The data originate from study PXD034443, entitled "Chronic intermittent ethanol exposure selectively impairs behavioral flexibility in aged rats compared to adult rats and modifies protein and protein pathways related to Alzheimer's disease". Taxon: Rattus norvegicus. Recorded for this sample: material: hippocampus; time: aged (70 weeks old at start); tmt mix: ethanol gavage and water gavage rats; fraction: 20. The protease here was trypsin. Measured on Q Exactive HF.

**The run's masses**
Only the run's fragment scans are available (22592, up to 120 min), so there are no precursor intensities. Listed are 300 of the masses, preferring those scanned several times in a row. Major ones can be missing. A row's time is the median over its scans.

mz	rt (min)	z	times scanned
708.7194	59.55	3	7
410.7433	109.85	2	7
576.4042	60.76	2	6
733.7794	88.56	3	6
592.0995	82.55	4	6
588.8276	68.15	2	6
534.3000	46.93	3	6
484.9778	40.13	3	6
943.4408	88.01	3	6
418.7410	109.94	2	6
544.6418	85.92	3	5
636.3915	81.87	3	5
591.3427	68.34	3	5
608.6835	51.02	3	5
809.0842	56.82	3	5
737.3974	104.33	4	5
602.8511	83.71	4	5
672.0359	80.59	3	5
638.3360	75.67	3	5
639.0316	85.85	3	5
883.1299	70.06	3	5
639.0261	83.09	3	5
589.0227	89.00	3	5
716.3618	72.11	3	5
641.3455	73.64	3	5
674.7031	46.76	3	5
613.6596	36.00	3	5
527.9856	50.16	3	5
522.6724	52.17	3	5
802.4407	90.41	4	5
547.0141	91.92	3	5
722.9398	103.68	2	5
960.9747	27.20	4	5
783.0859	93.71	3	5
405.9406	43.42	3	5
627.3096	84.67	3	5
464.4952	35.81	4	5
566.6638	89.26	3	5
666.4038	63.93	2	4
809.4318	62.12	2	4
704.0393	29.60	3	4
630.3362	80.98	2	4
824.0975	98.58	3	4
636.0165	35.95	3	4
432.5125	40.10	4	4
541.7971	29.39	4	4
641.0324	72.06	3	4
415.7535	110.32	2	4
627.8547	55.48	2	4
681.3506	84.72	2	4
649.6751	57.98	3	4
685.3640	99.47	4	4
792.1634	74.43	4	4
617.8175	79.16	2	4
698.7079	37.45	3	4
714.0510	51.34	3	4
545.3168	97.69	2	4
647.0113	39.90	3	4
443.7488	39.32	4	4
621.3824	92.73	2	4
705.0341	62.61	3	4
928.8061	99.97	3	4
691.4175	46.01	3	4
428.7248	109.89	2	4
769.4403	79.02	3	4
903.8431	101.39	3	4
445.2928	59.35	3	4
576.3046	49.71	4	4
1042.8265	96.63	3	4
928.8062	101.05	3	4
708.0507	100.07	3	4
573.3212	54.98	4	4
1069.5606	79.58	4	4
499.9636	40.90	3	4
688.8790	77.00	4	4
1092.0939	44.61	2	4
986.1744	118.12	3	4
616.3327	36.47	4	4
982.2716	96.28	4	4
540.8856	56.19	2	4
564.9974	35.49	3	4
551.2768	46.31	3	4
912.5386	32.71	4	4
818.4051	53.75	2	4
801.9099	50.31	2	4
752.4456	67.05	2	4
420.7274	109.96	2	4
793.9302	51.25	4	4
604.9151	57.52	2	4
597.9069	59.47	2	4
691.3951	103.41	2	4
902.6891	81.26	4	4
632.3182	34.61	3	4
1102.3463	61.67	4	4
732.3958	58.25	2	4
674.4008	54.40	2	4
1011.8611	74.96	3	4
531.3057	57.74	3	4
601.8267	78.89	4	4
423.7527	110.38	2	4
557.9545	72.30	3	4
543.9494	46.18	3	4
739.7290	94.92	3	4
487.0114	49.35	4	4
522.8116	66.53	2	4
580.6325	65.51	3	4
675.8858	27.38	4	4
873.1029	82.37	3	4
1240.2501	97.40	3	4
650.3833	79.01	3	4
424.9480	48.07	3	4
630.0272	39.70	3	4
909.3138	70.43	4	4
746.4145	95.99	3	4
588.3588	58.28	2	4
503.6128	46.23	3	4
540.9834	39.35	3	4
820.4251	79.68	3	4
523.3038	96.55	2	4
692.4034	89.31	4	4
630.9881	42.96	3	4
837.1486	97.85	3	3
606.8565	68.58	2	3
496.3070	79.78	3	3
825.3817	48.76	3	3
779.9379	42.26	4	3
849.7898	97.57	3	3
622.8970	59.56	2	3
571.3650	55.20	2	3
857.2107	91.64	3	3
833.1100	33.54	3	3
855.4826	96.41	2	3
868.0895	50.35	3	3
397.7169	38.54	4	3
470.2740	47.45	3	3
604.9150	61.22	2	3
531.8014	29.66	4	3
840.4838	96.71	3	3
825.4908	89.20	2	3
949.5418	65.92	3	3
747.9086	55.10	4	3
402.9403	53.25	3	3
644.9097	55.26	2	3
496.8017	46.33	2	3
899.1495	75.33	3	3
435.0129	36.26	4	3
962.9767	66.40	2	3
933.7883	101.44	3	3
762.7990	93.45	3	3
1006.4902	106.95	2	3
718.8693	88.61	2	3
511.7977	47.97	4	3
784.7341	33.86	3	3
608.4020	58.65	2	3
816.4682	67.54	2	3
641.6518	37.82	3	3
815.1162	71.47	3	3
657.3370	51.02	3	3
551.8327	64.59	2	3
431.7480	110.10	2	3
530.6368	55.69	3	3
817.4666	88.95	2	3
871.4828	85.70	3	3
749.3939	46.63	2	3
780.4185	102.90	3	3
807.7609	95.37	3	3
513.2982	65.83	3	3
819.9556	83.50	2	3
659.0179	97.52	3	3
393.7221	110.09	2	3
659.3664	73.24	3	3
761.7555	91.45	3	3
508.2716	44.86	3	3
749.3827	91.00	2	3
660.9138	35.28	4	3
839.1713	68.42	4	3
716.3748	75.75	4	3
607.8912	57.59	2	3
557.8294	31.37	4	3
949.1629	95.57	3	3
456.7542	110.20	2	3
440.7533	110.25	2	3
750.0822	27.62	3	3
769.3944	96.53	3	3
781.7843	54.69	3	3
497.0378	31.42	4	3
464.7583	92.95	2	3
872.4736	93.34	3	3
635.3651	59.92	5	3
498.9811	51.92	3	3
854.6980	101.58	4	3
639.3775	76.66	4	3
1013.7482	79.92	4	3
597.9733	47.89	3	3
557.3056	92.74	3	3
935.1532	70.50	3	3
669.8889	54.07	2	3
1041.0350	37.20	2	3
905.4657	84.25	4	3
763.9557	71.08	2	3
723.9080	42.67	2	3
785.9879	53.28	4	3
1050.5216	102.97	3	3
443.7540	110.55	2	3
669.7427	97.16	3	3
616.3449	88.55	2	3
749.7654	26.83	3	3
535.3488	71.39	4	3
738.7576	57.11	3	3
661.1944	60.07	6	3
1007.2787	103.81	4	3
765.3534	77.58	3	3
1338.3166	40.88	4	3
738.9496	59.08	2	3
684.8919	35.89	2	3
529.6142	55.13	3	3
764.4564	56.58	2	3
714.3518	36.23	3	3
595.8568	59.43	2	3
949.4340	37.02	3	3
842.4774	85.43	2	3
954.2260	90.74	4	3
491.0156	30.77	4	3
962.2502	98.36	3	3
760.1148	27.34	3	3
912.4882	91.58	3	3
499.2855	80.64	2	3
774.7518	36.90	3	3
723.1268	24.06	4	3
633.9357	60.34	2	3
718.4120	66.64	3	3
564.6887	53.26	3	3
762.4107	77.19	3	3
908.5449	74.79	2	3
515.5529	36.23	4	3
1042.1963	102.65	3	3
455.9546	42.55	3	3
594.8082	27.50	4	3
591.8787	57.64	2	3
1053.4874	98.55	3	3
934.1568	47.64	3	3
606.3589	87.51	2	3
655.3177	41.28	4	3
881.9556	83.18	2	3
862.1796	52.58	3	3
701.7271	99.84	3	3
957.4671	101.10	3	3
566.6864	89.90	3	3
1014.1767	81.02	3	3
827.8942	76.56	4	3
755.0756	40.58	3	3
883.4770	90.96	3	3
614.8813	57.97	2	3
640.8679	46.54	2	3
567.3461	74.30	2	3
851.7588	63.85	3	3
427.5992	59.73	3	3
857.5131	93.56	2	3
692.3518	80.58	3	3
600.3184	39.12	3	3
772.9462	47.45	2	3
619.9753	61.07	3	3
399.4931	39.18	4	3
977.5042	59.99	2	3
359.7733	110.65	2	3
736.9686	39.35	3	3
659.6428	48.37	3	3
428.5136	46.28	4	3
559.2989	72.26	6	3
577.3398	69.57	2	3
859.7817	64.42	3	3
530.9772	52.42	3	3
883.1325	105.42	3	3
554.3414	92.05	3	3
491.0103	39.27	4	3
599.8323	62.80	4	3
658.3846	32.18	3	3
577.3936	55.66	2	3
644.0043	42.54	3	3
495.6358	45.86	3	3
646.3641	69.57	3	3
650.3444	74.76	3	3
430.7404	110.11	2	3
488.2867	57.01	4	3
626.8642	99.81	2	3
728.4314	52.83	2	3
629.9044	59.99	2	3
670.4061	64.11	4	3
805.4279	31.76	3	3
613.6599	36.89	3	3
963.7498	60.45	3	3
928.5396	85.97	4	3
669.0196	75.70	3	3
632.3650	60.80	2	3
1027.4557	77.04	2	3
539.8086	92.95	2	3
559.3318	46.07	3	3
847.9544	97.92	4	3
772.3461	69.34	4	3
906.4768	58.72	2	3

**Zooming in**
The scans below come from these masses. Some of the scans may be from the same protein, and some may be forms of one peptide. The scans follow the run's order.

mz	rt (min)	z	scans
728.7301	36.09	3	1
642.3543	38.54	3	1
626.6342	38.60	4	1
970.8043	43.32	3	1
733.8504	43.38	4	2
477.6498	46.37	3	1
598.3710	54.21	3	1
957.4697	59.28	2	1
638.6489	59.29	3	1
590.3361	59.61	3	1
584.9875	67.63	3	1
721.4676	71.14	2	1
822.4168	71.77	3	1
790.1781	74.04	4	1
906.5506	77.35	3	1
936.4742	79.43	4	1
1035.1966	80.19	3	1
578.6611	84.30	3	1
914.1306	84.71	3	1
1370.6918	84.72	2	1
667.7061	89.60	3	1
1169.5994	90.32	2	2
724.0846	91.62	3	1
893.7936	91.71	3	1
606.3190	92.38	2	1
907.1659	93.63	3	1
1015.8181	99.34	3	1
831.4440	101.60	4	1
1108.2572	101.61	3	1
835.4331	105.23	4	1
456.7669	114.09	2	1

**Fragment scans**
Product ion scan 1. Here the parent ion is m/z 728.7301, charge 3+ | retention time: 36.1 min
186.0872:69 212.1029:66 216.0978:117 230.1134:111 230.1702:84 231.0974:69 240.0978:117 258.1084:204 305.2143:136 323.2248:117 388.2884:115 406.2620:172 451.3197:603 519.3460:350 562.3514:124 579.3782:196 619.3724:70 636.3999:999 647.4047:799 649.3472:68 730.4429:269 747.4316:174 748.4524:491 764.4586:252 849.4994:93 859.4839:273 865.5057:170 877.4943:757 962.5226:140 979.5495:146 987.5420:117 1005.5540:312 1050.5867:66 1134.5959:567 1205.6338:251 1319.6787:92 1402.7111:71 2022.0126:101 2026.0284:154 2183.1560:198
Ion assignments: 451.3197 = y1 +K(tmtpro), 579.3782 = y2 +Q, 636.3999 = y3 +G, 764.4586 = y4 +Q, 865.5057 = y5 +T, 979.5495 = y6 +N, 1050.5867 = y7 +A, 406.2620 = b1 +(tmtpro)-T, 519.3460 = b2 +L, 647.4047 = b3 +Q, 748.4524 = b4 +T, 877.4943 = b5 +E, 1005.5540 = b6 +Q, 1134.5959 = b7 +E, 1205.6338 = b8 +A, 1319.6787 = b9 +N, 562.3514 = y2-NH3, 619.3724 = y3-NH3, 747.4316 = y4-NH3, 962.5226 = y6-NH3, 730.4429 = b4-H2O, 859.4839 = b5-H2O, 987.5420 = b6-H2O, 1402.7111 = b10-H2O, 849.4994 = a5, 186.0872 = int AN, 212.1029 = int QT-H2O, 216.0978 = int NT, 230.1134 = int QT, 231.0974 = int TE, 240.0978 = int EQ-H2O, 258.1084 = int EQ, 305.2143 = cleaved tag
Candidates, best first:
1. (tmtpro)-TLQTEQEANTQGQK(tmtpro) (confidence 99%)

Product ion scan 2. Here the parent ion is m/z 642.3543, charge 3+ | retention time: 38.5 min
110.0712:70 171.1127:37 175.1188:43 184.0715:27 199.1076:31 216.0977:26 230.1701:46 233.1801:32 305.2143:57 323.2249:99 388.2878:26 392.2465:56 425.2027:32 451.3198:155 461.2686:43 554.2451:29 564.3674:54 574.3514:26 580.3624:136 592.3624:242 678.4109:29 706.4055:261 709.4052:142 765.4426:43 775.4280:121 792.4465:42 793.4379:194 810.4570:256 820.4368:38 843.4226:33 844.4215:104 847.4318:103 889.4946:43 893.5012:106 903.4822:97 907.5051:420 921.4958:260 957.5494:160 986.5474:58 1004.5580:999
Ion assignments: 451.3198 = y1 +K(tmtpro), 580.3624 = y2 +E, 709.4052 = y3 +E, 810.4570 = y4 +T, 907.5051 = y5 +P, 1004.5580 = y6 +P, 392.2465 = b1 +(tmtpro)-S, 592.3624 = b3 +SL, 706.4055 = b4 +N, 793.4379 = b5 +S, 921.4958 = b6 +Q, 792.4465 = y4-H2O, 889.4946 = y5-H2O, 986.5474 = y6-H2O, 461.2686 = b2-H2O, 574.3514 = b3-H2O, 775.4280 = b5-H2O, 903.4822 = b6-H2O, 564.3674 = a3, 678.4109 = a4, 765.4426 = a5, 893.5012 = a6, 171.1127 = int PT-CO, 199.1076 = int PT, 216.0977 = int SQ, 425.2027 = int PPTE, 554.2451 = int PPTEE, 305.2143 = cleaved tag
Candidates, best first:
1. (tmtpro)-SSLNSQPPTEEK(tmtpro) (confidence 99%)

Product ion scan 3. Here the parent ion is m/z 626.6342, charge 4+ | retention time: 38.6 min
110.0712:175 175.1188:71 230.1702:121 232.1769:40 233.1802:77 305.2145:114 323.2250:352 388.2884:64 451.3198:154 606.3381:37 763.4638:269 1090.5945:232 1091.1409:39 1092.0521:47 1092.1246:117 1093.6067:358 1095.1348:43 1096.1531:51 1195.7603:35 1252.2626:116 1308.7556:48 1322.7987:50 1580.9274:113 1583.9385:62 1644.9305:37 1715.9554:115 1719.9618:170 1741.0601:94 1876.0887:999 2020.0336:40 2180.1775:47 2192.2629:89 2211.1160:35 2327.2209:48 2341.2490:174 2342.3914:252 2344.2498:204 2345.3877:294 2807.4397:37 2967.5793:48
Ion assignments: 451.3198 = y1 +K(tmtpro), 763.4638 = y4 +PSQ, 1195.7603 = y5 +K(tmtpro), 1308.7556 = b6, 1741.0601 = b7 +K(tmtpro), 1252.2626 = parent++, 305.2145 = cleaved tag
Candidates, best first:
1. (tmtpro)-K(tmtpro)AENAWK(tmtpro)PSQK(tmtpro) (confidence 90%)

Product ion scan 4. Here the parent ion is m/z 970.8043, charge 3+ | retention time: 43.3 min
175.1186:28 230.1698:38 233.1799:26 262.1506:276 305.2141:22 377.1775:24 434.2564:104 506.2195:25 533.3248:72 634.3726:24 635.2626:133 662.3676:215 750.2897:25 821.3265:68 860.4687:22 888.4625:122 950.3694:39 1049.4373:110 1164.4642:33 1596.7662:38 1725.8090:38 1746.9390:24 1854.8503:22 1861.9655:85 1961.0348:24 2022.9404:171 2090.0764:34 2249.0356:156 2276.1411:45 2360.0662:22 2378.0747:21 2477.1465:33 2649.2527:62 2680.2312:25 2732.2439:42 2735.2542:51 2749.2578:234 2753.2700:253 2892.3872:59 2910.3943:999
Ion assignments: 175.1186 = y1 +R, 262.1506 = y2 +S, 377.1775 = y3 +D, 506.2195 = y4 +E, 635.2626 = y5 +E, 750.2897 = y6 +D, 821.3265 = y7 +A, 950.3694 = y8 +E, 1049.4373 = y9 +V, 1164.4642 = y10 +D, 1596.7662 = y11 +K(tmtpro), 1725.8090 = y12 +E, 1854.8503 = y13 +E, 2022.9404 = y15 +PA, 2249.0356 = y17 +PE, 2378.0747 = y18 +E, 2477.1465 = y19 +V, 434.2564 = b1 +(tmtpro)-E, 533.3248 = b2 +V, 662.3676 = b3 +E, 888.4625 = b5 +PE, 1746.9390 = b10, 1861.9655 = b11 +D, 1961.0348 = b12 +V, 2090.0764 = b13 +E, 2276.1411 = b15 +AD, 2649.2527 = b18 +EED, 2360.0662 = y18-H2O, 634.3726 = a3, 860.4687 = a5, 2910.3943 = parent, 305.2141 = cleaved tag
Candidates, best first:
1. (tmtpro)-EVEPEPAEEK(tmtpro)DVEADEEDSR (confidence 99%)

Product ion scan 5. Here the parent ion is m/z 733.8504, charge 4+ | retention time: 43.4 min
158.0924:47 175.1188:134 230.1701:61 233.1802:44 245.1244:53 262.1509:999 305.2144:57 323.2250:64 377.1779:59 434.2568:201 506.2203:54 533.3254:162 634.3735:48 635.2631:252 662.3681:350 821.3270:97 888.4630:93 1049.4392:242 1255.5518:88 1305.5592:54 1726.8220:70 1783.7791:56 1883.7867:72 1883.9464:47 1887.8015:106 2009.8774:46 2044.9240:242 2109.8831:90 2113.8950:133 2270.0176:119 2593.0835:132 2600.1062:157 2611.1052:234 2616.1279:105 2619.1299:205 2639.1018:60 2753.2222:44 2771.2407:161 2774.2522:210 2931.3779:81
Against scan 4, this peptide measures about 21.98 Da heavier. Recurring here: that scan's b5, y1, y2, y3, y4, y5, y7 and y9. Moved by the same mass: that scan's b11 to 1883.9464, y15 to 2044.9240.
Ion assignments: 175.1188 = y1 +R, 262.1509 = y2 +S, 377.1779 = y3 +D, 506.2203 = y4 +E, 635.2631 = y5 +E, 821.3270 = y7 +AD, 1049.4392 = y9 +VE, 2044.9240 = y15, 434.2568 = b1 +(tmtpro)-E, 533.3254 = b2 +V, 662.3681 = b3 +E, 888.4630 = b5 +PE, 1883.9464 = b11, 158.0924 = y1-NH3, 245.1244 = y2-NH3, 634.3735 = a3, 305.2144 = cleaved tag
Candidates, best first:
1. (tmtpro)-EVEPEPAEEK(tmtpro)DVEADEEDSR, carrying a sodium ion in place of a proton (+21.982 Da) at an undetermined site (confidence 90%)

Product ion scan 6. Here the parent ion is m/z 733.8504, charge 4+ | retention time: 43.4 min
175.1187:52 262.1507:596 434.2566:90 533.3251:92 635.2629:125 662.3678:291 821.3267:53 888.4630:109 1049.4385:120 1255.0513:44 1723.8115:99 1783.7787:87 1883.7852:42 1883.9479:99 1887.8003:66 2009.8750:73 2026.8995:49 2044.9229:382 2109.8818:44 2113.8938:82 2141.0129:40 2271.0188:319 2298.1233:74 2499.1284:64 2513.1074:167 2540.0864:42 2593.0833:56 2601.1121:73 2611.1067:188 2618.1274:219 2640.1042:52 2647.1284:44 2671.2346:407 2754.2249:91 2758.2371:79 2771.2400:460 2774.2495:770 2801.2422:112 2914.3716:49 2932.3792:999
Ion assignments: 175.1187 = y1 +R, 262.1507 = y2 +S, 635.2629 = y5 +EED, 821.3267 = y7 +AD, 1049.4385 = y9 +VE, 2044.9229 = y15, 2271.0188 = y17 +PE, 2499.1284 = y19 +VE, 434.2566 = b1 +(tmtpro)-E, 533.3251 = b2 +V, 662.3678 = b3 +E, 888.4630 = b5 +PE, 1883.9479 = b11, 2298.1233 = b15, 2671.2346 = b18 +EED, 2026.8995 = y15-H2O, 2932.3792 = parent
Candidates, best first:
1. (tmtpro)-EVEPEPAEEK(tmtpro)DVEADEEDSR with a sodium ion in place of a proton (+21.982 Da) (unlocalised) (confidence 40%)

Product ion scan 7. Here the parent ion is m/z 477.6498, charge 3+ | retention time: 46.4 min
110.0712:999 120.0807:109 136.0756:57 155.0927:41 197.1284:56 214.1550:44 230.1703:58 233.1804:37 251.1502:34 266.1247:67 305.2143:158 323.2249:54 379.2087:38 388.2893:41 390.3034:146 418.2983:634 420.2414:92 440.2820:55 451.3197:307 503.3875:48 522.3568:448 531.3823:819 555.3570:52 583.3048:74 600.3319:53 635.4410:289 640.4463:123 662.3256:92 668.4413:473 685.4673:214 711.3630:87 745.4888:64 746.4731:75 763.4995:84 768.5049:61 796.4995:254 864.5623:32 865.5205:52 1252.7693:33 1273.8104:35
Ion assignments: 451.3197 = y1 +K(tmtpro), 522.3568 = y2 +A, 635.4410 = y3 +L, 763.4995 = y4 +Q, 418.2983 = b1 +(tmtpro)-I, 531.3823 = b2 +I, 668.4413 = b3 +H, 796.4995 = b4 +Q, 745.4888 = y4-H2O, 746.4731 = y4-NH3, 390.3034 = a1, 503.3875 = a2, 640.4463 = a3, 768.5049 = a4, 251.1502 = int IH, 266.1247 = int HQ, 379.2087 = int IHQ, 110.0712 = immonium H, 305.2143 = cleaved tag
Candidates, best first:
1. (tmtpro)-IIHQLAK(tmtpro) (confidence 50%)
2. (tmtpro)-LLHQLAK(tmtpro) (confidence 50%)

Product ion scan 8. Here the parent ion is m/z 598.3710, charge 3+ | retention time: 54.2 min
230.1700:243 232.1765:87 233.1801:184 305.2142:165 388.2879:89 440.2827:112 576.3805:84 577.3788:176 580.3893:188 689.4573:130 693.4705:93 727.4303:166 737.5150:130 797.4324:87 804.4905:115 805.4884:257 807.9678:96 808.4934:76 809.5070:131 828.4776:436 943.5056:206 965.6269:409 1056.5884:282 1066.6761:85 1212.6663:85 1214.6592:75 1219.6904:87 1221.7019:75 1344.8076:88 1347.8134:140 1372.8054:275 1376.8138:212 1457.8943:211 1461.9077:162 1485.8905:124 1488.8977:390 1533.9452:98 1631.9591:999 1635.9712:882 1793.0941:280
Ion assignments: 727.4303 = y3 +FEK(tmtpro), 943.5056 = y5 +TD, 1056.5884 = y6 +L, 737.5150 = b1 +(tmtpro)-K(tmtpro), 1066.6761 = b4 +LTD, 1793.0941 = parent, 305.2142 = cleaved tag
Candidates, best first:
1. (tmtpro)-K(tmtpro)LTDFEK(tmtpro) (confidence 40%)
2. (tmtpro)-K(tmtpro)LDTFEK(tmtpro) (confidence 5%)

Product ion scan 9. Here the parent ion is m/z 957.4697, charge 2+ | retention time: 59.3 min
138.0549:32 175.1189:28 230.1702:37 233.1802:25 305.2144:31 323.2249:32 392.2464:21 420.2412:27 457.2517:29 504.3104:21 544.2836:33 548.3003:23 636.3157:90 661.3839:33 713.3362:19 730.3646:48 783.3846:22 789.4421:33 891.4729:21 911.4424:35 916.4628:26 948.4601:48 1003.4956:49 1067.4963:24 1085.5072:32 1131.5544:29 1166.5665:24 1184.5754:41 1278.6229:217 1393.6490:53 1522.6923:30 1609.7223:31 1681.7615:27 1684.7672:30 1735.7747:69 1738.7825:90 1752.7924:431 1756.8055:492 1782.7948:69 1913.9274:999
Ion assignments: 175.1189 = y1 +R, 457.2517 = y5, 544.2836 = y6 +S, 730.3646 = y7 +W, 916.4628 = y9 +SV, 1003.4956 = y10 +S, 1131.5544 = y11 +Q, 1278.6229 = y12 +F, 1393.6490 = y13 +D, 1522.6923 = y14 +E, 392.2464 = b1 +(tmtpro)-S, 636.3157 = b3 +ED, 783.3846 = b4 +F, 911.4424 = b5 +Q, 1085.5072 = b7 +SS, 1184.5754 = b8 +V, 713.3362 = y7-NH3, 1067.4963 = b7-H2O, 1166.5665 = b8-H2O, 948.4601 = parent-H2O++, 1913.9274 = parent, 305.2144 = cleaved tag
Candidates, best first:
1. (tmtpro)-SEDFQSSVWSGPAGR (confidence 99%)

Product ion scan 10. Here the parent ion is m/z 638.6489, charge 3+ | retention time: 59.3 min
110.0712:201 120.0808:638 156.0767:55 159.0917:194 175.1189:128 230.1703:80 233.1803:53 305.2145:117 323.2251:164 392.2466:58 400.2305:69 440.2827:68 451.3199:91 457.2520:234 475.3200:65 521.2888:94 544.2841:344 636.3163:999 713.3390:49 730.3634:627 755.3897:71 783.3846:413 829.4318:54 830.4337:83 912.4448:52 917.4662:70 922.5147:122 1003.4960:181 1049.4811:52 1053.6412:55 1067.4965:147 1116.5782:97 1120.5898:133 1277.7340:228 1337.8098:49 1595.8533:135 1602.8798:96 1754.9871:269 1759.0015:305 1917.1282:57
The same neutral mass as scan 9, at another charge and at about the same time. The peaks in common include that scan's b1, b3, b4, y1, y5, y6, y7 and y10.
Ion assignments: 175.1189 = y1 +R, 400.2305 = y4 +PAG, 457.2520 = y5 +G, 544.2841 = y6 +S, 730.3634 = y7 +W, 829.4318 = y8 +V, 1003.4960 = y10 +SS, 392.2466 = b1 +(tmtpro)-S, 521.2888 = b2 +E, 636.3163 = b3 +D, 783.3846 = b4 +F, 713.3390 = y7-NH3, 1067.4965 = b7-H2O, 755.3897 = a4, 120.0808 = immonium F, 159.0917 = immonium W, 305.2145 = cleaved tag
Candidates, best first:
1. (tmtpro)-SEDFQSSVWSGPAGR (confidence 99%)

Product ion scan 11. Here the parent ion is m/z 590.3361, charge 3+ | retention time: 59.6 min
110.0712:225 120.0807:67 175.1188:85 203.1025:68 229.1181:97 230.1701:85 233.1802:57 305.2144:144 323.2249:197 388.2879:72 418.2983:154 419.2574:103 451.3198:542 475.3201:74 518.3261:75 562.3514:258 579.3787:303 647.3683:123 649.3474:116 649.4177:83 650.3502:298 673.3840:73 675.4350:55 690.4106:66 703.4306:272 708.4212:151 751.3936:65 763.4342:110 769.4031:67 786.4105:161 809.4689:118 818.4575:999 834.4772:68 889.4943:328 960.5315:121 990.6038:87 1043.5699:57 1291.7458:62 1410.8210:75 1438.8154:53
Ion assignments: 451.3198 = y1 +K(tmtpro), 579.3787 = y2 +Q, 708.4212 = y3 +E, 809.4689 = y4 +T, 418.2983 = b1 +(tmtpro)-L, 475.3201 = b2 +G, 703.4306 = b4 +DI, 818.4575 = b5 +D, 889.4943 = b6 +A, 960.5315 = b7 +A, 690.4106 = y3-H2O, 1043.5699 = b8-H2O, 562.3514 = a3, 675.4350 = a4, 229.1181 = int DI, 305.2144 = cleaved tag
Candidates, best first:
1. (tmtpro)-LGDIDAATEQK(tmtpro) (confidence 99%)

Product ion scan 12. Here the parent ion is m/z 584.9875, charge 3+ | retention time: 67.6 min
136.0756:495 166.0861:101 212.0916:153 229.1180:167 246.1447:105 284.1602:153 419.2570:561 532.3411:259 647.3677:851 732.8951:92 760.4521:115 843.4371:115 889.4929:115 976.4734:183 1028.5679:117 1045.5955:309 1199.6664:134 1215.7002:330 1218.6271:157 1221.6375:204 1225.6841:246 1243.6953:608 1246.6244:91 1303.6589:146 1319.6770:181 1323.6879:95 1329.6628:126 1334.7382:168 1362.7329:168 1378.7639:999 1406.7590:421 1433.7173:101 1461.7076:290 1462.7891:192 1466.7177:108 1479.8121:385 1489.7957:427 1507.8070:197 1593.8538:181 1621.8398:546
Ion assignments: -
Candidates, best first: not identified

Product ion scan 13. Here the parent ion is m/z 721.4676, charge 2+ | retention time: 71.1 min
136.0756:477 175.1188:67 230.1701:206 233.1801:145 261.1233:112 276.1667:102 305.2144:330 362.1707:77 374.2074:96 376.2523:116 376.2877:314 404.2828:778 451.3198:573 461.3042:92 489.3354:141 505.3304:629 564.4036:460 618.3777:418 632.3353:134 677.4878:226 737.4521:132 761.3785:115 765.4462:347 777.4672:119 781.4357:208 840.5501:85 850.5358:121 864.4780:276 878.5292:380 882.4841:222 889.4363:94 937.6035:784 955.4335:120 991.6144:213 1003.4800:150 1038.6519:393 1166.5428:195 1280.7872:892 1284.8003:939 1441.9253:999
Ion assignments: 451.3198 = y1 +K(tmtpro), 564.4036 = y2 +L, 677.4878 = y3 +I, 840.5501 = y4 +Y, 937.6035 = y5 +P, 1038.6519 = y6 +T, 404.2828 = b1 +(tmtpro)-V, 505.3304 = b2 +T, 765.4462 = b4 +PY, 878.5292 = b5 +I, 991.6144 = b6 +L, 376.2877 = a1, 737.4521 = a4, 850.5358 = a5, 1441.9253 = parent, 261.1233 = int PY, 362.1707 = int TPY, 374.2074 = int PYI, 136.0756 = immonium Y, 305.2144 = cleaved tag
Candidates, best first:
1. (tmtpro)-VTPYILK(tmtpro) (confidence 99%)

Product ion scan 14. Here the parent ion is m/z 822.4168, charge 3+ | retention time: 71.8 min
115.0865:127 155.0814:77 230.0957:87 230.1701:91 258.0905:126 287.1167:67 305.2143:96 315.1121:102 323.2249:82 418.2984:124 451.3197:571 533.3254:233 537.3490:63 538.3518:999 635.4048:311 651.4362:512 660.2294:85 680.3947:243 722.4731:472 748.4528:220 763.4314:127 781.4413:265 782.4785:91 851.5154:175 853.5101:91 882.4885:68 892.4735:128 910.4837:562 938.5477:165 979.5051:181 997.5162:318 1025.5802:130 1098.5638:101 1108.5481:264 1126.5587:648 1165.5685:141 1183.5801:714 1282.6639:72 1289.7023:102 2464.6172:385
Ion assignments: 451.3197 = y1 +K(tmtpro), 538.3518 = y2 +S, 651.4362 = y3 +L, 722.4731 = y4 +A, 851.5154 = y5 +E, 938.5477 = y6 +S, 1025.5802 = y7 +S, 1282.6639 = y9 +PC(cam), 418.2984 = b1 +(tmtpro)-L, 533.3254 = b2 +D, 680.3947 = b3 +F, 781.4413 = b4 +T, 910.4837 = b5 +E, 997.5162 = b6 +S, 1126.5587 = b7 +E, 1183.5801 = b8 +G, 763.4314 = b4-H2O, 892.4735 = b5-H2O, 979.5051 = b6-H2O, 1108.5481 = b7-H2O, 1165.5685 = b8-H2O, 882.4885 = a5, 1098.5638 = a7, 155.0814 = int GP, 230.0957 = int PC(cam)-CO, 258.0905 = int PC(cam), 315.1121 = int GPC(cam), 305.2143 = cleaved tag
Candidates, best first:
1. (tmtpro)-LDFTESEGPC(cam)SSEALSK(tmtpro) (confidence 99%)

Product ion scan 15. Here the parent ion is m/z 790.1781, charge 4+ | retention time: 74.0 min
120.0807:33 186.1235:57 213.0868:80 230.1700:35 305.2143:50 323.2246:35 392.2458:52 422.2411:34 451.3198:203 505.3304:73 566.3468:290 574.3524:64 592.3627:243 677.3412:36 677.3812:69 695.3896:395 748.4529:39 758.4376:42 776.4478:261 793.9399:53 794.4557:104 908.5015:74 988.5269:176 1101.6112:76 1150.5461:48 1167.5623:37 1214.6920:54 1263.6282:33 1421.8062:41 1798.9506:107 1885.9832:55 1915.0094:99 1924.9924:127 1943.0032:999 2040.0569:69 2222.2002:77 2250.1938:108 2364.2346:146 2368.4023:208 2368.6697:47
Ion assignments: 451.3198 = y1 +K(tmtpro), 566.3468 = y2 +D, 695.3896 = y3 +E, 794.4557 = y4 +V, 908.5015 = y5 +N, 392.2458 = b1 +(tmtpro)-S, 505.3304 = b2 +I, 592.3627 = b3 +S, 776.4478 = b5 +PS, 988.5269 = b7 +PD, 1101.6112 = b8 +I, 1214.6920 = b9 +L, 793.9399 = b12++ +TDR, 1798.9506 = b14 +PD, 1885.9832 = b15 +S, 1943.0032 = b16 +G, 2040.0569 = b17 +P, 2250.1938 = b19 +PL, 2364.2346 = b20 +N, 677.3812 = y3-H2O, 574.3524 = b3-H2O, 758.4376 = b5-H2O, 1924.9924 = b16-H2O, 748.4529 = a5, 1915.0094 = a16, 2222.2002 = a19, 213.0868 = int PD, 422.2411 = int PPLN, 305.2143 = cleaved tag
Candidates, best first:
1. (tmtpro)-SISPSPDILTDRPDSGPPLNVEDK(tmtpro) (confidence 99%)

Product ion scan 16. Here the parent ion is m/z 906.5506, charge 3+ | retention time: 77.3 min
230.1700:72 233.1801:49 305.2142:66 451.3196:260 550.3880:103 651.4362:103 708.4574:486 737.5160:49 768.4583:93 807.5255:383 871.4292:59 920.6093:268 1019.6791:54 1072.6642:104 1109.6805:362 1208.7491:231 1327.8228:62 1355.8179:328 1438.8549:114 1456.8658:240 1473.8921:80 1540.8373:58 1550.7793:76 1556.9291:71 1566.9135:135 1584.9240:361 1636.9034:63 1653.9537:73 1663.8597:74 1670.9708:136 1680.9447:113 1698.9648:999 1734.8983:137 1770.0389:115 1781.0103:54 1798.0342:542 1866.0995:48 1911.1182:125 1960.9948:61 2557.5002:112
Ion assignments: 451.3196 = y1 +K(tmtpro), 550.3880 = y2 +V, 651.4362 = y3 +T, 708.4574 = y4 +G, 807.5255 = y5 +V, 920.6093 = y6 +I, 1019.6791 = y7 +V, 737.5160 = b1 +(tmtpro)-K(tmtpro), 1109.6805 = b5, 1208.7491 = b6 +V, 1355.8179 = b7 +F, 1456.8658 = b8 +T, 1584.9240 = b9 +Q, 1698.9648 = b10 +N, 1798.0342 = b11 +V, 1911.1182 = b12 +I, 1438.8549 = b8-H2O, 1566.9135 = b9-H2O, 1680.9447 = b10-H2O, 1781.0103 = b11-NH3, 1327.8228 = a7, 1556.9291 = a9, 1670.9708 = a10, 1770.0389 = a11, 305.2142 = cleaved tag
Candidates, best first:
1. (tmtpro)-K(tmtpro)LGSDVFTQNVIVGTVK(tmtpro) (confidence 99%)

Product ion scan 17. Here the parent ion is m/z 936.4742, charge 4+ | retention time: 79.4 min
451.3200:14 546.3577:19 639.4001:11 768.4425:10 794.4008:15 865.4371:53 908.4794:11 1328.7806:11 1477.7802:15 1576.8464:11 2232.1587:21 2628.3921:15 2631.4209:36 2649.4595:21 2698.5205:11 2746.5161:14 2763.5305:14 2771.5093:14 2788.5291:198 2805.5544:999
Ion assignments: 451.3200 = y1 +K(tmtpro), 639.4001 = y3 +ST, 768.4425 = y4 +E, 865.4371 = y12++, 546.3577 = b2 +(tmtpro)-LQ
Candidates, best first:
1. (tmtpro)-LQPEGASAQDASQPLESQTSLMC(cam)LQESTK(tmtpro) (confidence 60%)

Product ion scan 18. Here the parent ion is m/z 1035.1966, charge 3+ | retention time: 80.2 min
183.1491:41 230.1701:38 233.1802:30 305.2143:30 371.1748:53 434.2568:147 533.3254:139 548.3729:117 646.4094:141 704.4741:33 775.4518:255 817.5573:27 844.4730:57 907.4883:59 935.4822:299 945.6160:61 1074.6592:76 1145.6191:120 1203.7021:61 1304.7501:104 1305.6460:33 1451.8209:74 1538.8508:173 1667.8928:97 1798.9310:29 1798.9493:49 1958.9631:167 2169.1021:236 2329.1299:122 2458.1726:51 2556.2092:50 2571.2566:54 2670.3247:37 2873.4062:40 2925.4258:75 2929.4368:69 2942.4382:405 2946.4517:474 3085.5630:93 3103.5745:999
Ion assignments: 548.3729 = y2 +PK(tmtpro), 704.4741 = y3 +R, 817.5573 = y4 +L, 945.6160 = y5 +Q, 1074.6592 = y6 +E, 1203.7021 = y7 +E, 1304.7501 = y8 +T, 1451.8209 = y9 +F, 1538.8508 = y10 +S, 1667.8928 = y11 +E, 1798.9310 = y12 +M, 1958.9631 = y13 +C(cam), 2169.1021 = y15 +PI, 2329.1299 = y16 +C(cam), 2458.1726 = y17 +E, 2571.2566 = y18 +L, 2670.3247 = y19 +V, 434.2568 = b1 +(tmtpro)-E, 533.3254 = b2 +V, 646.4094 = b3 +L, 775.4518 = b4 +E, 935.4822 = b5 +C(cam), 1145.6191 = b7 +PI, 1305.6460 = b8 +C(cam), 2556.2092 = b18, 907.4883 = a5, 3103.5745 = parent, 371.1748 = int C(cam)PI, 305.2143 = cleaved tag
Candidates, best first:
1. (tmtpro)-EVLEC(cam)PIC(cam)MESFTEEQLRPK(tmtpro) (confidence 99%)

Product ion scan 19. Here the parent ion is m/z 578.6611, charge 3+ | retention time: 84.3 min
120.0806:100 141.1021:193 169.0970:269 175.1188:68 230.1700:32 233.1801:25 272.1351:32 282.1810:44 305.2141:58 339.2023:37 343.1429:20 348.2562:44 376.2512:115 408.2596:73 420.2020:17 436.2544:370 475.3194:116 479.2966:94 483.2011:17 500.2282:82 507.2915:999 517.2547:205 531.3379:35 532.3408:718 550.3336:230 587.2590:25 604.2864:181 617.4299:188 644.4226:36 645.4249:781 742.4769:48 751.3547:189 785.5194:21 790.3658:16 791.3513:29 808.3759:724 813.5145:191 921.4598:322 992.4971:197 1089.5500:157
Ion assignments: 175.1188 = y1 +R, 420.2020 = y3 +MN, 517.2547 = y4 +P, 604.2864 = y5 +S, 751.3547 = y6 +F, 808.3759 = y7 +G, 921.4598 = y8 +L, 992.4971 = y9 +A, 1089.5500 = y10 +P, 376.2512 = b1 +(tmtpro)-A, 475.3194 = b2 +V, 532.3408 = b3 +G, 645.4249 = b4 +I, 742.4769 = b5 +P, 813.5145 = b6 +A, 272.1351 = y2-NH3, 500.2282 = y4-NH3, 587.2590 = y5-NH3, 790.3658 = y7-H2O, 791.3513 = y7-NH3, 348.2562 = a1, 617.4299 = a4, 785.5194 = a6, 141.1021 = int PA-CO, 169.0970 = int PA, 282.1810 = int IPA, 339.2023 = int GIPA, 343.1429 = int PMN, 120.0806 = immonium F, 305.2141 = cleaved tag
Candidates, best first:
1. (tmtpro)-AVGIPALGFSPMNR (confidence 99%)

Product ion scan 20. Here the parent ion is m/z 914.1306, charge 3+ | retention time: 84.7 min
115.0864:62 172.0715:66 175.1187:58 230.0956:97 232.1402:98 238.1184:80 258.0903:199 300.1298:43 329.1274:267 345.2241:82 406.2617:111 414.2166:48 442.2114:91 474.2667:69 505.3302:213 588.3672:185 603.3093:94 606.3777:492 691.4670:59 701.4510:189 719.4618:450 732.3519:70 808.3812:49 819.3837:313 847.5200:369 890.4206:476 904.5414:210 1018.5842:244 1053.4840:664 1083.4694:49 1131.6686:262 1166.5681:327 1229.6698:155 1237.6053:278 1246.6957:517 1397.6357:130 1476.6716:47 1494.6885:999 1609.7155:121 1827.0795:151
Ion assignments: 175.1187 = y1 +R, 232.1402 = y2 +G, 345.2241 = y3 +I, 474.2667 = y4 +E, 603.3093 = y5 +E, 732.3519 = y6 +E, 819.3837 = y7 +S, 890.4206 = y8 +A, 1053.4840 = y9 +Y, 1166.5681 = y10 +L, 1237.6053 = y11 +A, 1397.6357 = y12 +C(cam), 1494.6885 = y13 +P, 1609.7155 = y14 +D, 406.2617 = b1 +(tmtpro)-T, 505.3302 = b2 +V, 606.3777 = b3 +T, 719.4618 = b4 +L, 847.5200 = b5 +Q, 904.5414 = b6 +G, 1018.5842 = b7 +N, 1131.6686 = b8 +L, 1246.6957 = b9 +D, 1476.6716 = y13-H2O, 588.3672 = b3-H2O, 701.4510 = b4-H2O, 1229.6698 = b9-NH3, 691.4670 = a4, 172.0715 = int GN, 230.0956 = int PC(cam)-CO, 258.0903 = int PC(cam), 300.1298 = int QGN, 329.1274 = int PC(cam)A, 442.2114 = int PC(cam)AL
Candidates, best first:
1. (tmtpro)-TVTLQGNLDPC(cam)ALYASEEEIGR (confidence 99%)

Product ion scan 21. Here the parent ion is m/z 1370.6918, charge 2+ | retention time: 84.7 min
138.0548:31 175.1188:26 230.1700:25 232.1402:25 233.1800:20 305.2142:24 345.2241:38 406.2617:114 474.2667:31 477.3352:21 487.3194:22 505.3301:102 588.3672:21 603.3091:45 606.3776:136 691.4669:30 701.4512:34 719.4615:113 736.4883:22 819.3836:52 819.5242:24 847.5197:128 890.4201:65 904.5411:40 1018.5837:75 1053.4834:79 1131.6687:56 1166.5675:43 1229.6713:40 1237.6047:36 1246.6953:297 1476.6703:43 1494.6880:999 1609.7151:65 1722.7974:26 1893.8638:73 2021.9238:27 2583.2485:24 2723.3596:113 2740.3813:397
Same neutral mass as scan 20, in a different charge state and at about the same time. Shared peaks include that scan's y5, y7, y8, y9, y10, y11, y13 and y14.
Ion assignments: 175.1188 = y1 +R, 232.1402 = y2 +G, 345.2241 = y3 +I, 474.2667 = y4 +E, 603.3091 = y5 +E, 819.3836 = y7 +SE, 890.4201 = y8 +A, 1053.4834 = y9 +Y, 1166.5675 = y10 +L, 1237.6047 = y11 +A, 1494.6880 = y13 +PC(cam), 1609.7151 = y14 +D, 1722.7974 = y15 +L, 1893.8638 = y17 +GN, 2021.9238 = y18 +Q, 406.2617 = b1 +(tmtpro)-T, 505.3301 = b2 +V, 606.3776 = b3 +T, 719.4615 = b4 +L, 847.5197 = b5 +Q, 904.5411 = b6 +G, 1018.5837 = b7 +N, 1131.6687 = b8 +L, 1246.6953 = b9 +D, 1476.6703 = y13-H2O, 487.3194 = b2-H2O, 588.3672 = b3-H2O, 701.4512 = b4-H2O, 1229.6713 = b9-NH3, 477.3352 = a2, 691.4669 = a4, 819.5242 = a5, 2740.3813 = parent, 305.2142 = cleaved tag
Candidates, best first:
1. (tmtpro)-TVTLQGNLDPC(cam)ALYASEEEIGR (confidence 99%)

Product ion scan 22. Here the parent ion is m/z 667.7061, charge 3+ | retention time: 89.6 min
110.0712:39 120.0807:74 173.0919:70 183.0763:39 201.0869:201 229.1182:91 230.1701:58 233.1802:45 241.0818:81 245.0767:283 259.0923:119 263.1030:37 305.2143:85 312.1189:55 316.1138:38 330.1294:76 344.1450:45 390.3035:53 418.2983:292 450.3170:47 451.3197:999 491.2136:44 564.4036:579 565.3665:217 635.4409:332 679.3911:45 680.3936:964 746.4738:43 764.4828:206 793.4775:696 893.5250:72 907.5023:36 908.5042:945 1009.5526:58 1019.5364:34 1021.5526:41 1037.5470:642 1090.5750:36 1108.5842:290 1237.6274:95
Ion assignments: 451.3197 = y1 +K(tmtpro), 564.4036 = y2 +I, 635.4409 = y3 +A, 764.4828 = y4 +E, 893.5250 = y5 +E, 418.2983 = b1 +(tmtpro)-I, 565.3665 = b2 +F, 680.3936 = b3 +D, 793.4775 = b4 +I, 908.5042 = b5 +D, 1037.5470 = b6 +E, 1108.5842 = b7 +A, 1237.6274 = b8 +E, 746.4738 = y4-H2O, 1019.5364 = b6-H2O, 1090.5750 = b7-H2O, 390.3035 = a1, 1009.5526 = a6, 173.0919 = int EA-CO, 183.0763 = int EA-H2O, 201.0869 = int EA, 229.1182 = int DI, 241.0818 = int EE-H2O, 245.0767 = int DE, 259.0923 = int EE, 263.1030 = int FD, 312.1189 = int EAE-H2O, 316.1138 = int DEA, 330.1294 = int EAE, 344.1450 = int DID, 491.2136 = int FDID, 120.0807 = immonium F, 305.2143 = cleaved tag
Candidates, best first:
1. (tmtpro)-IFDIDEAEEAIK(tmtpro) (confidence 99%)

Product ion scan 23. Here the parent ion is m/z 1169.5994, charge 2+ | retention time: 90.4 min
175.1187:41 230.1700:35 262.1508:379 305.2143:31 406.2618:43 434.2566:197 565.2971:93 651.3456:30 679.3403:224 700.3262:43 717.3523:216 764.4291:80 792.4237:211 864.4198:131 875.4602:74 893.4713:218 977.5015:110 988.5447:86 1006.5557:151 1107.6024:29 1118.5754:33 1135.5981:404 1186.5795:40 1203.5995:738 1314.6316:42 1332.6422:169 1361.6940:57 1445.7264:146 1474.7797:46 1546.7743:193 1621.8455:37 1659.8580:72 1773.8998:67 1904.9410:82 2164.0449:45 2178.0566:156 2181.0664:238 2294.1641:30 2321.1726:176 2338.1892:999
Ion assignments: 175.1187 = y1 +R, 262.1508 = y2 +S, 717.3523 = y7, 864.4198 = y8 +F, 977.5015 = y9 +I, 1203.5995 = y11 +PE, 1332.6422 = y12 +E, 1445.7264 = y13 +L, 1546.7743 = y14 +T, 1659.8580 = y15 +L, 1773.8998 = y16 +N, 1904.9410 = y17 +M, 434.2566 = b1 +(tmtpro)-E, 565.2971 = b2 +M, 679.3403 = b3 +N, 792.4237 = b4 +L, 893.4713 = b5 +T, 1006.5557 = b6 +L, 1135.5981 = b7 +E, 1361.6940 = b9 +PE, 1474.7797 = b10 +I, 1621.8455 = b11 +F, 700.3262 = y7-NH3, 1186.5795 = y11-NH3, 1314.6316 = y12-H2O, 875.4602 = b5-H2O, 988.5447 = b6-H2O, 1118.5754 = b7-NH3, 406.2618 = a1, 651.3456 = a3, 764.4291 = a4, 1107.6024 = a7, 2338.1892 = parent, 305.2143 = cleaved tag
Candidates, best first:
1. (tmtpro)-EMNLTLEPEIFPAATDSR (confidence 99%)

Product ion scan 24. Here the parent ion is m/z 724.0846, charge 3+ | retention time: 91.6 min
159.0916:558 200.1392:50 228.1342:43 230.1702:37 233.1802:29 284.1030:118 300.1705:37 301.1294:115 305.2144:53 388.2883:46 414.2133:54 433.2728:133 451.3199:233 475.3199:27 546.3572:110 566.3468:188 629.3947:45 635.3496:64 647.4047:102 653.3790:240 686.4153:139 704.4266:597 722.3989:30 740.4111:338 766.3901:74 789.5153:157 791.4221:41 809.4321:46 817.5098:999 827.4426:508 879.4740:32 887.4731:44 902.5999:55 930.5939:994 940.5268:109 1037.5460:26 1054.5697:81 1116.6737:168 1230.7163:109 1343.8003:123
Ion assignments: 451.3199 = y1 +K(tmtpro), 566.3468 = y2 +D, 653.3790 = y3 +S, 740.4111 = y4 +S, 827.4426 = y5 +S, 940.5268 = y6 +L, 1054.5697 = y7 +N, 433.2728 = b1 +(tmtpro)-Q, 546.3572 = b2 +I, 647.4047 = b3 +T, 704.4266 = b4 +G, 817.5098 = b5 +L, 930.5939 = b6 +L, 1116.6737 = b7 +W, 1230.7163 = b8 +N, 1343.8003 = b9 +L, 722.3989 = y4-H2O, 809.4321 = y5-H2O, 1037.5460 = y7-NH3, 629.3947 = b3-H2O, 686.4153 = b4-H2O, 789.5153 = a5, 902.5999 = a6, 200.1392 = int NL-CO, 228.1342 = int NL, 300.1705 = int LW, 301.1294 = int WN, 414.2133 = int LWN, 159.0916 = immonium W, 305.2144 = cleaved tag
Candidates, best first:
1. (tmtpro)-QITGLLWNLSSSDK(tmtpro) (confidence 99%)
Looks chimeric with: (tmtpro)-AVC(cam)MLSNTTAIAEAWAR/3 at m/z 723.71, with 475.3199 = b2, 635.3496 = b3, 766.3901 = b4, 879.4740 = b5, 887.4731 = y8

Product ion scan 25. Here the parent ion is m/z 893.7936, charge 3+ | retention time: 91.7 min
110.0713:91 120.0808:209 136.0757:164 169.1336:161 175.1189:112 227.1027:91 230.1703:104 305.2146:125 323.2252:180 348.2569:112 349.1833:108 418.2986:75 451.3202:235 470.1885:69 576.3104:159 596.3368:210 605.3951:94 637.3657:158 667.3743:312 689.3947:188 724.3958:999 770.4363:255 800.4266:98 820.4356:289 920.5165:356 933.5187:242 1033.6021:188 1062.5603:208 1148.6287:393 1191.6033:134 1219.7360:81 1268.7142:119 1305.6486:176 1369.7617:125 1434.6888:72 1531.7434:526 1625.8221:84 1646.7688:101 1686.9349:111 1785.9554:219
Ion assignments: 175.1189 = y1 +R, 349.1833 = y3 +SS, 576.3104 = y5 +NI, 689.3947 = y6 +L, 820.4356 = y7 +M, 933.5187 = y8 +L, 1062.5603 = y9 +E, 1191.6033 = y10 +E, 1305.6486 = y11 +N, 1434.6888 = y12 +E, 1531.7434 = y13 +P, 1646.7688 = y14 +D, 596.3368 = b3 +(tmtpro)-SGF, 667.3743 = b4 +A, 724.3958 = b5 +G, 920.5165 = b7 +PV, 1033.6021 = b8 +I, 1148.6287 = b9 +D, 227.1027 = int PE, 470.1885 = int PENE, 120.0808 = immonium F, 305.2146 = cleaved tag
Candidates, best first:
1. (tmtpro)-SGFAGPVIDPENEELMLNISSR (confidence 99%)

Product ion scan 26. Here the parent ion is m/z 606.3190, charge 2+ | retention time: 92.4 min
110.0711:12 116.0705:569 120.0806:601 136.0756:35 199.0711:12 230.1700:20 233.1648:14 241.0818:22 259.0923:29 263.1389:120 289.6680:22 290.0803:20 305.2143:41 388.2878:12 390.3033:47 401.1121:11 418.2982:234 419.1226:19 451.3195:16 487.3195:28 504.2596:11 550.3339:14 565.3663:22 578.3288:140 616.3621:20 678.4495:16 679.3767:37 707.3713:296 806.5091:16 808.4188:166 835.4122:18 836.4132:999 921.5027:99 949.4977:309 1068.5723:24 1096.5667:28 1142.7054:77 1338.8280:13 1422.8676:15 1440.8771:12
Ion assignments: 116.0705 = y1 +P, 263.1389 = y2 +F, 418.2982 = b1 +(tmtpro)-I, 578.3288 = b2 +C(cam), 707.3713 = b3 +E, 836.4132 = b4 +E, 949.4977 = b5 +L, 1096.5667 = b6 +F, 390.3033 = a1, 550.3339 = a2, 679.3767 = a3, 808.4188 = a4, 921.5027 = a5, 1068.5723 = a6, 241.0818 = int EE-H2O, 259.0923 = int EE, 290.0803 = int C(cam)E, 401.1121 = int C(cam)EE-H2O, 419.1226 = int C(cam)EE, 120.0806 = immonium F, 305.2143 = cleaved tag
Candidates, best first:
1. (tmtpro)-IC(cam)EELFP (confidence 99%)

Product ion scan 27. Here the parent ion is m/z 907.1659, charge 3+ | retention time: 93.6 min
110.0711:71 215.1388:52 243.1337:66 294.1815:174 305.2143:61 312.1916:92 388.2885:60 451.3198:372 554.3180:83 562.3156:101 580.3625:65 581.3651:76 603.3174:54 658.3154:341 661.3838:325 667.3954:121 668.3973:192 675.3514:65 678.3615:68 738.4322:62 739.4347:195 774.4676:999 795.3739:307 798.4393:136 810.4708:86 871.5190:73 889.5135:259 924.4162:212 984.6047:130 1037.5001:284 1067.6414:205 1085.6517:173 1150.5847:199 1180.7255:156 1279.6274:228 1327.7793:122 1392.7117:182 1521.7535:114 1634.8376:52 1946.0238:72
Ion assignments: 658.3154 = y5, 795.3739 = y6 +H, 924.4162 = y7 +E, 1037.5001 = y8 +L, 1150.5847 = y9 +I, 1279.6274 = y10 +E, 1392.7117 = y11 +L, 1521.7535 = y12 +E, 1634.8376 = y13 +L, 1946.0238 = y16 +PLT, 562.3156 = b2 +(tmtpro)-QE, 661.3838 = b3 +V, 774.4676 = b4 +L, 871.5190 = b5 +P, 984.6047 = b6 +L, 1085.6517 = b7 +T, 1327.7793 = b9 +LE, 1067.6414 = b7-H2O, 1180.7255 = b8-H2O, 215.1388 = int LT, 243.1337 = int LE, 294.1815 = int PLT-H2O, 312.1916 = int PLT, 554.3180 = int PLTLE, 110.0711 = immonium H, 305.2143 = cleaved tag
Candidates, best first:
1. (tmtpro)-QEVLPLTLELEILEHPQEER (confidence 99%)

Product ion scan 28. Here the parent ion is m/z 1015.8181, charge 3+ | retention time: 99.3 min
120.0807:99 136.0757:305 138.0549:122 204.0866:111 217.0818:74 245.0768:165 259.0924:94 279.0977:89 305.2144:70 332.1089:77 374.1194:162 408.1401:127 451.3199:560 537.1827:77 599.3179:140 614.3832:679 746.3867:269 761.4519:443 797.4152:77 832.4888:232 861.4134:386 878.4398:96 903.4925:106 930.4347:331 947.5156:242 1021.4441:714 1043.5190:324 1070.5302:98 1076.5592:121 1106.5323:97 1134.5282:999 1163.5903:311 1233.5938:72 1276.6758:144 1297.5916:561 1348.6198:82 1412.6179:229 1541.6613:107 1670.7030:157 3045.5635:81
Ion assignments: 451.3199 = y1 +K(tmtpro), 614.3832 = y2 +Y, 761.4519 = y3 +F, 832.4888 = y4 +A, 947.5156 = y5 +D, 1076.5592 = y6 +E, 1163.5903 = y7 +S, 1276.6758 = y8 +I, 599.3179 = b2 +(tmtpro)-M(ox)F, 746.3867 = b3 +F, 861.4134 = b4 +D, 1021.4441 = b5 +C(cam), 1134.5282 = b6 +L, 1297.5916 = b7 +Y, 1412.6179 = b8 +D, 1541.6613 = b9 +E, 1670.7030 = b10 +E, 797.4152 = b4-CH4SO, 1070.5302 = b6-CH4SO, 1233.5938 = b7-CH4SO, 1348.6198 = b8-CH4SO, 1106.5323 = a6, 217.0818 = int SE, 245.0768 = int DE, 259.0924 = int EE, 279.0977 = int YD, 332.1089 = int SED, 374.1194 = int DEE, 408.1401 = int YDE, 537.1827 = int YDEE, 120.0807 = immonium F, 136.0757 = immonium Y, 305.2144 = cleaved tag
Candidates, best first:
1. (tmtpro)-M(ox)FFDC(cam)LYDEEVISEDAFYK(tmtpro) (confidence 99%)

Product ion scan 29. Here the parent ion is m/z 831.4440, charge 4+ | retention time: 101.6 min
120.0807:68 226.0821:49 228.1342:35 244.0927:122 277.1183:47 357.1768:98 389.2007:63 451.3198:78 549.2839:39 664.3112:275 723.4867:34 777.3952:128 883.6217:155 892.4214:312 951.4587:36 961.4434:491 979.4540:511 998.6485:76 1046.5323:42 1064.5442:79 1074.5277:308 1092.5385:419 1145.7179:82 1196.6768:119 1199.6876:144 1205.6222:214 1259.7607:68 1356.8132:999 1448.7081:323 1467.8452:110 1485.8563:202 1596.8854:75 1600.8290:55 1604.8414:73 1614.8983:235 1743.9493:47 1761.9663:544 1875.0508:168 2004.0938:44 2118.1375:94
Ion assignments: 451.3198 = y1 +K(tmtpro), 883.6217 = y2 +K(tmtpro), 998.6485 = y3 +D, 1145.7179 = y4 +F, 1259.7607 = y5 +N, 1356.8132 = y6 +P, 1485.8563 = y7 +E, 1614.8983 = y8 +E, 1761.9663 = y9 +F, 1875.0508 = y10 +I, 2004.0938 = y11 +E, 2118.1375 = y12 +N, 549.2839 = b2 +(tmtpro)-ED, 664.3112 = b3 +D, 777.3952 = b4 +L, 892.4214 = b5 +D, 979.4540 = b6 +S, 1092.5385 = b7 +L, 1205.6222 = b8 +I, 1448.7081 = b10 +NE, 1467.8452 = y7-H2O, 1596.8854 = y8-H2O, 1743.9493 = y9-H2O, 961.4434 = b6-H2O, 1074.5277 = b7-H2O, 951.4587 = a6, 1064.5442 = a7, 226.0821 = int NE-H2O, 228.1342 = int IN, 244.0927 = int NE, 277.1183 = int FE, 357.1768 = int INE, 120.0807 = immonium F
Candidates, best first:
1. (tmtpro)-EDDLDSLINEIFEEPNFDK(tmtpro)K(tmtpro) (confidence 99%)

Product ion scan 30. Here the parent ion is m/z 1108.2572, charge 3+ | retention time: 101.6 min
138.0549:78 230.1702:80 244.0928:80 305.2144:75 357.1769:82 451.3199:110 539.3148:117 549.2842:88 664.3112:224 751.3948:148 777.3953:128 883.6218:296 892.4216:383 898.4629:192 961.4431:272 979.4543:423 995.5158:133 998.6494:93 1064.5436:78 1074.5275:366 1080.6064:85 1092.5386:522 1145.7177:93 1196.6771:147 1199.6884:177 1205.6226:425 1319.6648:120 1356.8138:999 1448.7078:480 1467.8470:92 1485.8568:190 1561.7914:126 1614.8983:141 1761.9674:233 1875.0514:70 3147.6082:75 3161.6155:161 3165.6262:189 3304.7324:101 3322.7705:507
Same neutral mass as scan 29, at another charge and at about the same time. Shared peaks include that scan's y2, y3, y4, y6, y7, y8, y9 and y10.
Ion assignments: 451.3199 = y1 +K(tmtpro), 883.6218 = y2 +K(tmtpro), 998.6494 = y3 +D, 1145.7177 = y4 +F, 1356.8138 = y6 +PN, 1485.8568 = y7 +E, 1614.8983 = y8 +E, 1761.9674 = y9 +F, 1875.0514 = y10 +I, 549.2842 = b2 +(tmtpro)-ED, 664.3112 = b3 +D, 777.3953 = b4 +L, 892.4216 = b5 +D, 979.4543 = b6 +S, 1092.5386 = b7 +L, 1205.6226 = b8 +I, 1319.6648 = b9 +N, 1448.7078 = b10 +E, 1561.7914 = b11 +I, 1467.8470 = y7-H2O, 961.4431 = b6-H2O, 1074.5275 = b7-H2O, 1064.5436 = a7, 3322.7705 = parent, 244.0928 = int NE, 357.1769 = int INE, 305.2144 = cleaved tag
Candidates, best first:
1. (tmtpro)-EDDLDSLINEIFEEPNFDK(tmtpro)K(tmtpro) (confidence 99%)

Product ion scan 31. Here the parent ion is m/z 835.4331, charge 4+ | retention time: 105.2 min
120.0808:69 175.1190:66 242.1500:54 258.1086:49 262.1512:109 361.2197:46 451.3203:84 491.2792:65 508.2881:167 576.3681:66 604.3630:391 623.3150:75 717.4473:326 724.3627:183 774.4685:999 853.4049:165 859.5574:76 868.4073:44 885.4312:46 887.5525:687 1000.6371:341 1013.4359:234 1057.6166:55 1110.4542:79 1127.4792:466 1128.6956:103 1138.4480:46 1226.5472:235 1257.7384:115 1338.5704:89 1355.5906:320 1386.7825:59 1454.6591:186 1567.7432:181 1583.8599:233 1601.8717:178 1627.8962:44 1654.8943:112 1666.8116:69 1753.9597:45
Ion assignments: 175.1190 = y1 +R, 262.1512 = y2 +S, 361.2197 = y3 +V, 508.2881 = y4 +F, 623.3150 = y5 +D, 724.3627 = y6 +T, 853.4049 = y7 +E, 1013.4359 = y8 +C(cam), 1127.4792 = y9 +N, 1226.5472 = y10 +V, 1355.5906 = y11 +E, 1454.6591 = y12 +V, 1567.7432 = y13 +L, 1666.8116 = y14 +V, 491.2792 = b2 +(tmtpro)-EG, 604.3630 = b3 +L, 717.4473 = b4 +I, 774.4685 = b5 +G, 887.5525 = b6 +L, 1000.6371 = b7 +L, 1128.6956 = b8 +Q, 1257.7384 = b9 +E, 1386.7825 = b10 +E, 1601.8717 = b12 +NT, 1110.4542 = y9-NH3, 1338.5704 = y11-NH3, 1583.8599 = b12-H2O, 1654.8943 = b13-H2O, 1753.9597 = b14-H2O, 576.3681 = a3, 859.5574 = a6, 242.1500 = int LQ, 258.1086 = int QE, 120.0808 = immonium F
Candidates, best first:
1. (tmtpro)-EGLIGLLQEENTAVLVEVNC(cam)ETDFVSR (confidence 99%)

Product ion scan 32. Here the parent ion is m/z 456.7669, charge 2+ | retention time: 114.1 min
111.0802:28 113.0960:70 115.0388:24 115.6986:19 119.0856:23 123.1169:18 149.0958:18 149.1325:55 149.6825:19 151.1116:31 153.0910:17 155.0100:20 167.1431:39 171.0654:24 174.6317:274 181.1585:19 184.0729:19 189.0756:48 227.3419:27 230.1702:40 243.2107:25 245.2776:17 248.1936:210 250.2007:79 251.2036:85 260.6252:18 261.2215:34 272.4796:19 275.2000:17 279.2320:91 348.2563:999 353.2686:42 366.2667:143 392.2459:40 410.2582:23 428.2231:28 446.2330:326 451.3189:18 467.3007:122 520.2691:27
Ion assignments: -
Candidates, best first: unidentified

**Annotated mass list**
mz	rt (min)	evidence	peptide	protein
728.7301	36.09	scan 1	(tmtpro)-TLQTEQEANTQGQK(tmtpro)	Akap9
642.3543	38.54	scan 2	(tmtpro)-SSLNSQPPTEEK(tmtpro)	Mycbp2
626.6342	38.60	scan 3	(tmtpro)-K(tmtpro)AENAWK(tmtpro)PSQK(tmtpro)	Eif4g3
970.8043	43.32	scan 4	(tmtpro)-EVEPEPAEEK(tmtpro)DVEADEEDSR	Eif2s2
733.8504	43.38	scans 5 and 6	(tmtpro)-EVEPEPAEEK(tmtpro)DVEADEEDSR, carrying a sodium ion in place of a proton (+21.982 Da) at an undetermined site	Eif2s2
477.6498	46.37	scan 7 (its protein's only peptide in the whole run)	(tmtpro)-IIHQLAK(tmtpro) (I or L uncertain)	Kpna3 (rests on one peptide)
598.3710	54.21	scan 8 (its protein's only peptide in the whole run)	(tmtpro)-K(tmtpro)LTDFEK(tmtpro) (only a guess)	Zfp956, if the peptide is right (rests on one peptide)
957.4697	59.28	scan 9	(tmtpro)-SEDFQSSVWSGPAGR	Efl1
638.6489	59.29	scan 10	(tmtpro)-SEDFQSSVWSGPAGR	Efl1
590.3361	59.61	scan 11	(tmtpro)-LGDIDAATEQK(tmtpro)	Osbpl10
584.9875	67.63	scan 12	not assigned	-
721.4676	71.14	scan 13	(tmtpro)-VTPYILK(tmtpro)	Tomm5
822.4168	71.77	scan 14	(tmtpro)-LDFTESEGPC(cam)SSEALSK(tmtpro)	Eif4g3
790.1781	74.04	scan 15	(tmtpro)-SISPSPDILTDRPDSGPPLNVEDK(tmtpro)	Pnpla8
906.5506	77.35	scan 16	(tmtpro)-K(tmtpro)LGSDVFTQNVIVGTVK(tmtpro)	Pnpla8
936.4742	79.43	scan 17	(tmtpro)-LQPEGASAQDASQPLESQTSLMC(cam)LQESTK(tmtpro) (uncertain)	Akap9, if the peptide is right
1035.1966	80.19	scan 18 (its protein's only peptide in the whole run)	(tmtpro)-EVLEC(cam)PIC(cam)MESFTEEQLRPK(tmtpro)	Trim32 (rests on one peptide)
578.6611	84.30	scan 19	(tmtpro)-AVGIPALGFSPMNR	Acy1a (or a close relative)
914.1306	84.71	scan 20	(tmtpro)-TVTLQGNLDPC(cam)ALYASEEEIGR	Urod
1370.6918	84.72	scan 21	(tmtpro)-TVTLQGNLDPC(cam)ALYASEEEIGR	Urod
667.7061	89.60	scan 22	(tmtpro)-IFDIDEAEEAIK(tmtpro)	Eif2s2
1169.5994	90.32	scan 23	(tmtpro)-EMNLTLEPEIFPAATDSR	Acy1a
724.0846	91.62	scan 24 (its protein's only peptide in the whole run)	(tmtpro)-QITGLLWNLSSSDK(tmtpro)	Pkp2 (rests on one peptide)
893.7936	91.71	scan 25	(tmtpro)-SGFAGPVIDPENEELMLNISSR	Akap9
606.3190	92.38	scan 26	(tmtpro)-IC(cam)EELFP	Pmm2
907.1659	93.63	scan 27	(tmtpro)-QEVLPLTLELEILEHPQEER	Eif4g3
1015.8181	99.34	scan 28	(tmtpro)-M(ox)FFDC(cam)LYDEEVISEDAFYK(tmtpro)	Eif4g3
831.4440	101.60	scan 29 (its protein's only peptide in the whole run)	(tmtpro)-EDDLDSLINEIFEEPNFDK(tmtpro)K(tmtpro)	Cfap418 (rests on one peptide)
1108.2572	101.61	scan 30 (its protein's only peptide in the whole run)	(tmtpro)-EDDLDSLINEIFEEPNFDK(tmtpro)K(tmtpro)	Cfap418 (rests on one peptide)
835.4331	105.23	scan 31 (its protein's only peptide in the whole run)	(tmtpro)-EGLIGLLQEENTAVLVEVNC(cam)ETDFVSR	Tsfm (rests on one peptide)
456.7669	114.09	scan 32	not assigned	-

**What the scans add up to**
- Scans 1 and 25: 2 peptides of A-kinase anchoring protein 9 (Akap9, A0A0G2K548). These scans cover residues 1780-1801 and 3333-3346 of its 3847 residues. Scan 17 may belong here too.
- Scans 3, 14, 27 and 28: 4 peptides of Eukaryotic translation initiation factor 4 gamma, 3 (Eif4g3, A0A8I6A378). These scans cover residues 565-584, 913-923, 1586-1602 and 1714-1732 of its 1769 residues.
- Scans 4, 5 and 22: 2 peptides of Eukaryotic translation initiation factor 2 subunit 2 (Eif2s2, A6KI11). These scans cover residues 43-62 and 88-99 of its 333 residues. Scan 6 may belong here too.
- Scans 15 and 16: 2 peptides of Calcium-independent phospholipase A2-gamma (Pnpla8, D3ZRC4). These scans cover residues 239-262 and 502-518 of its 776 residues.
- Scans 19 and 23: 2 peptides of Aminoacylase-1A (Acy1a, Q6AYS7). These scans cover residues 333-350 and 354-367 of its 408 residues. 1 of the peptides could also come from a close relative.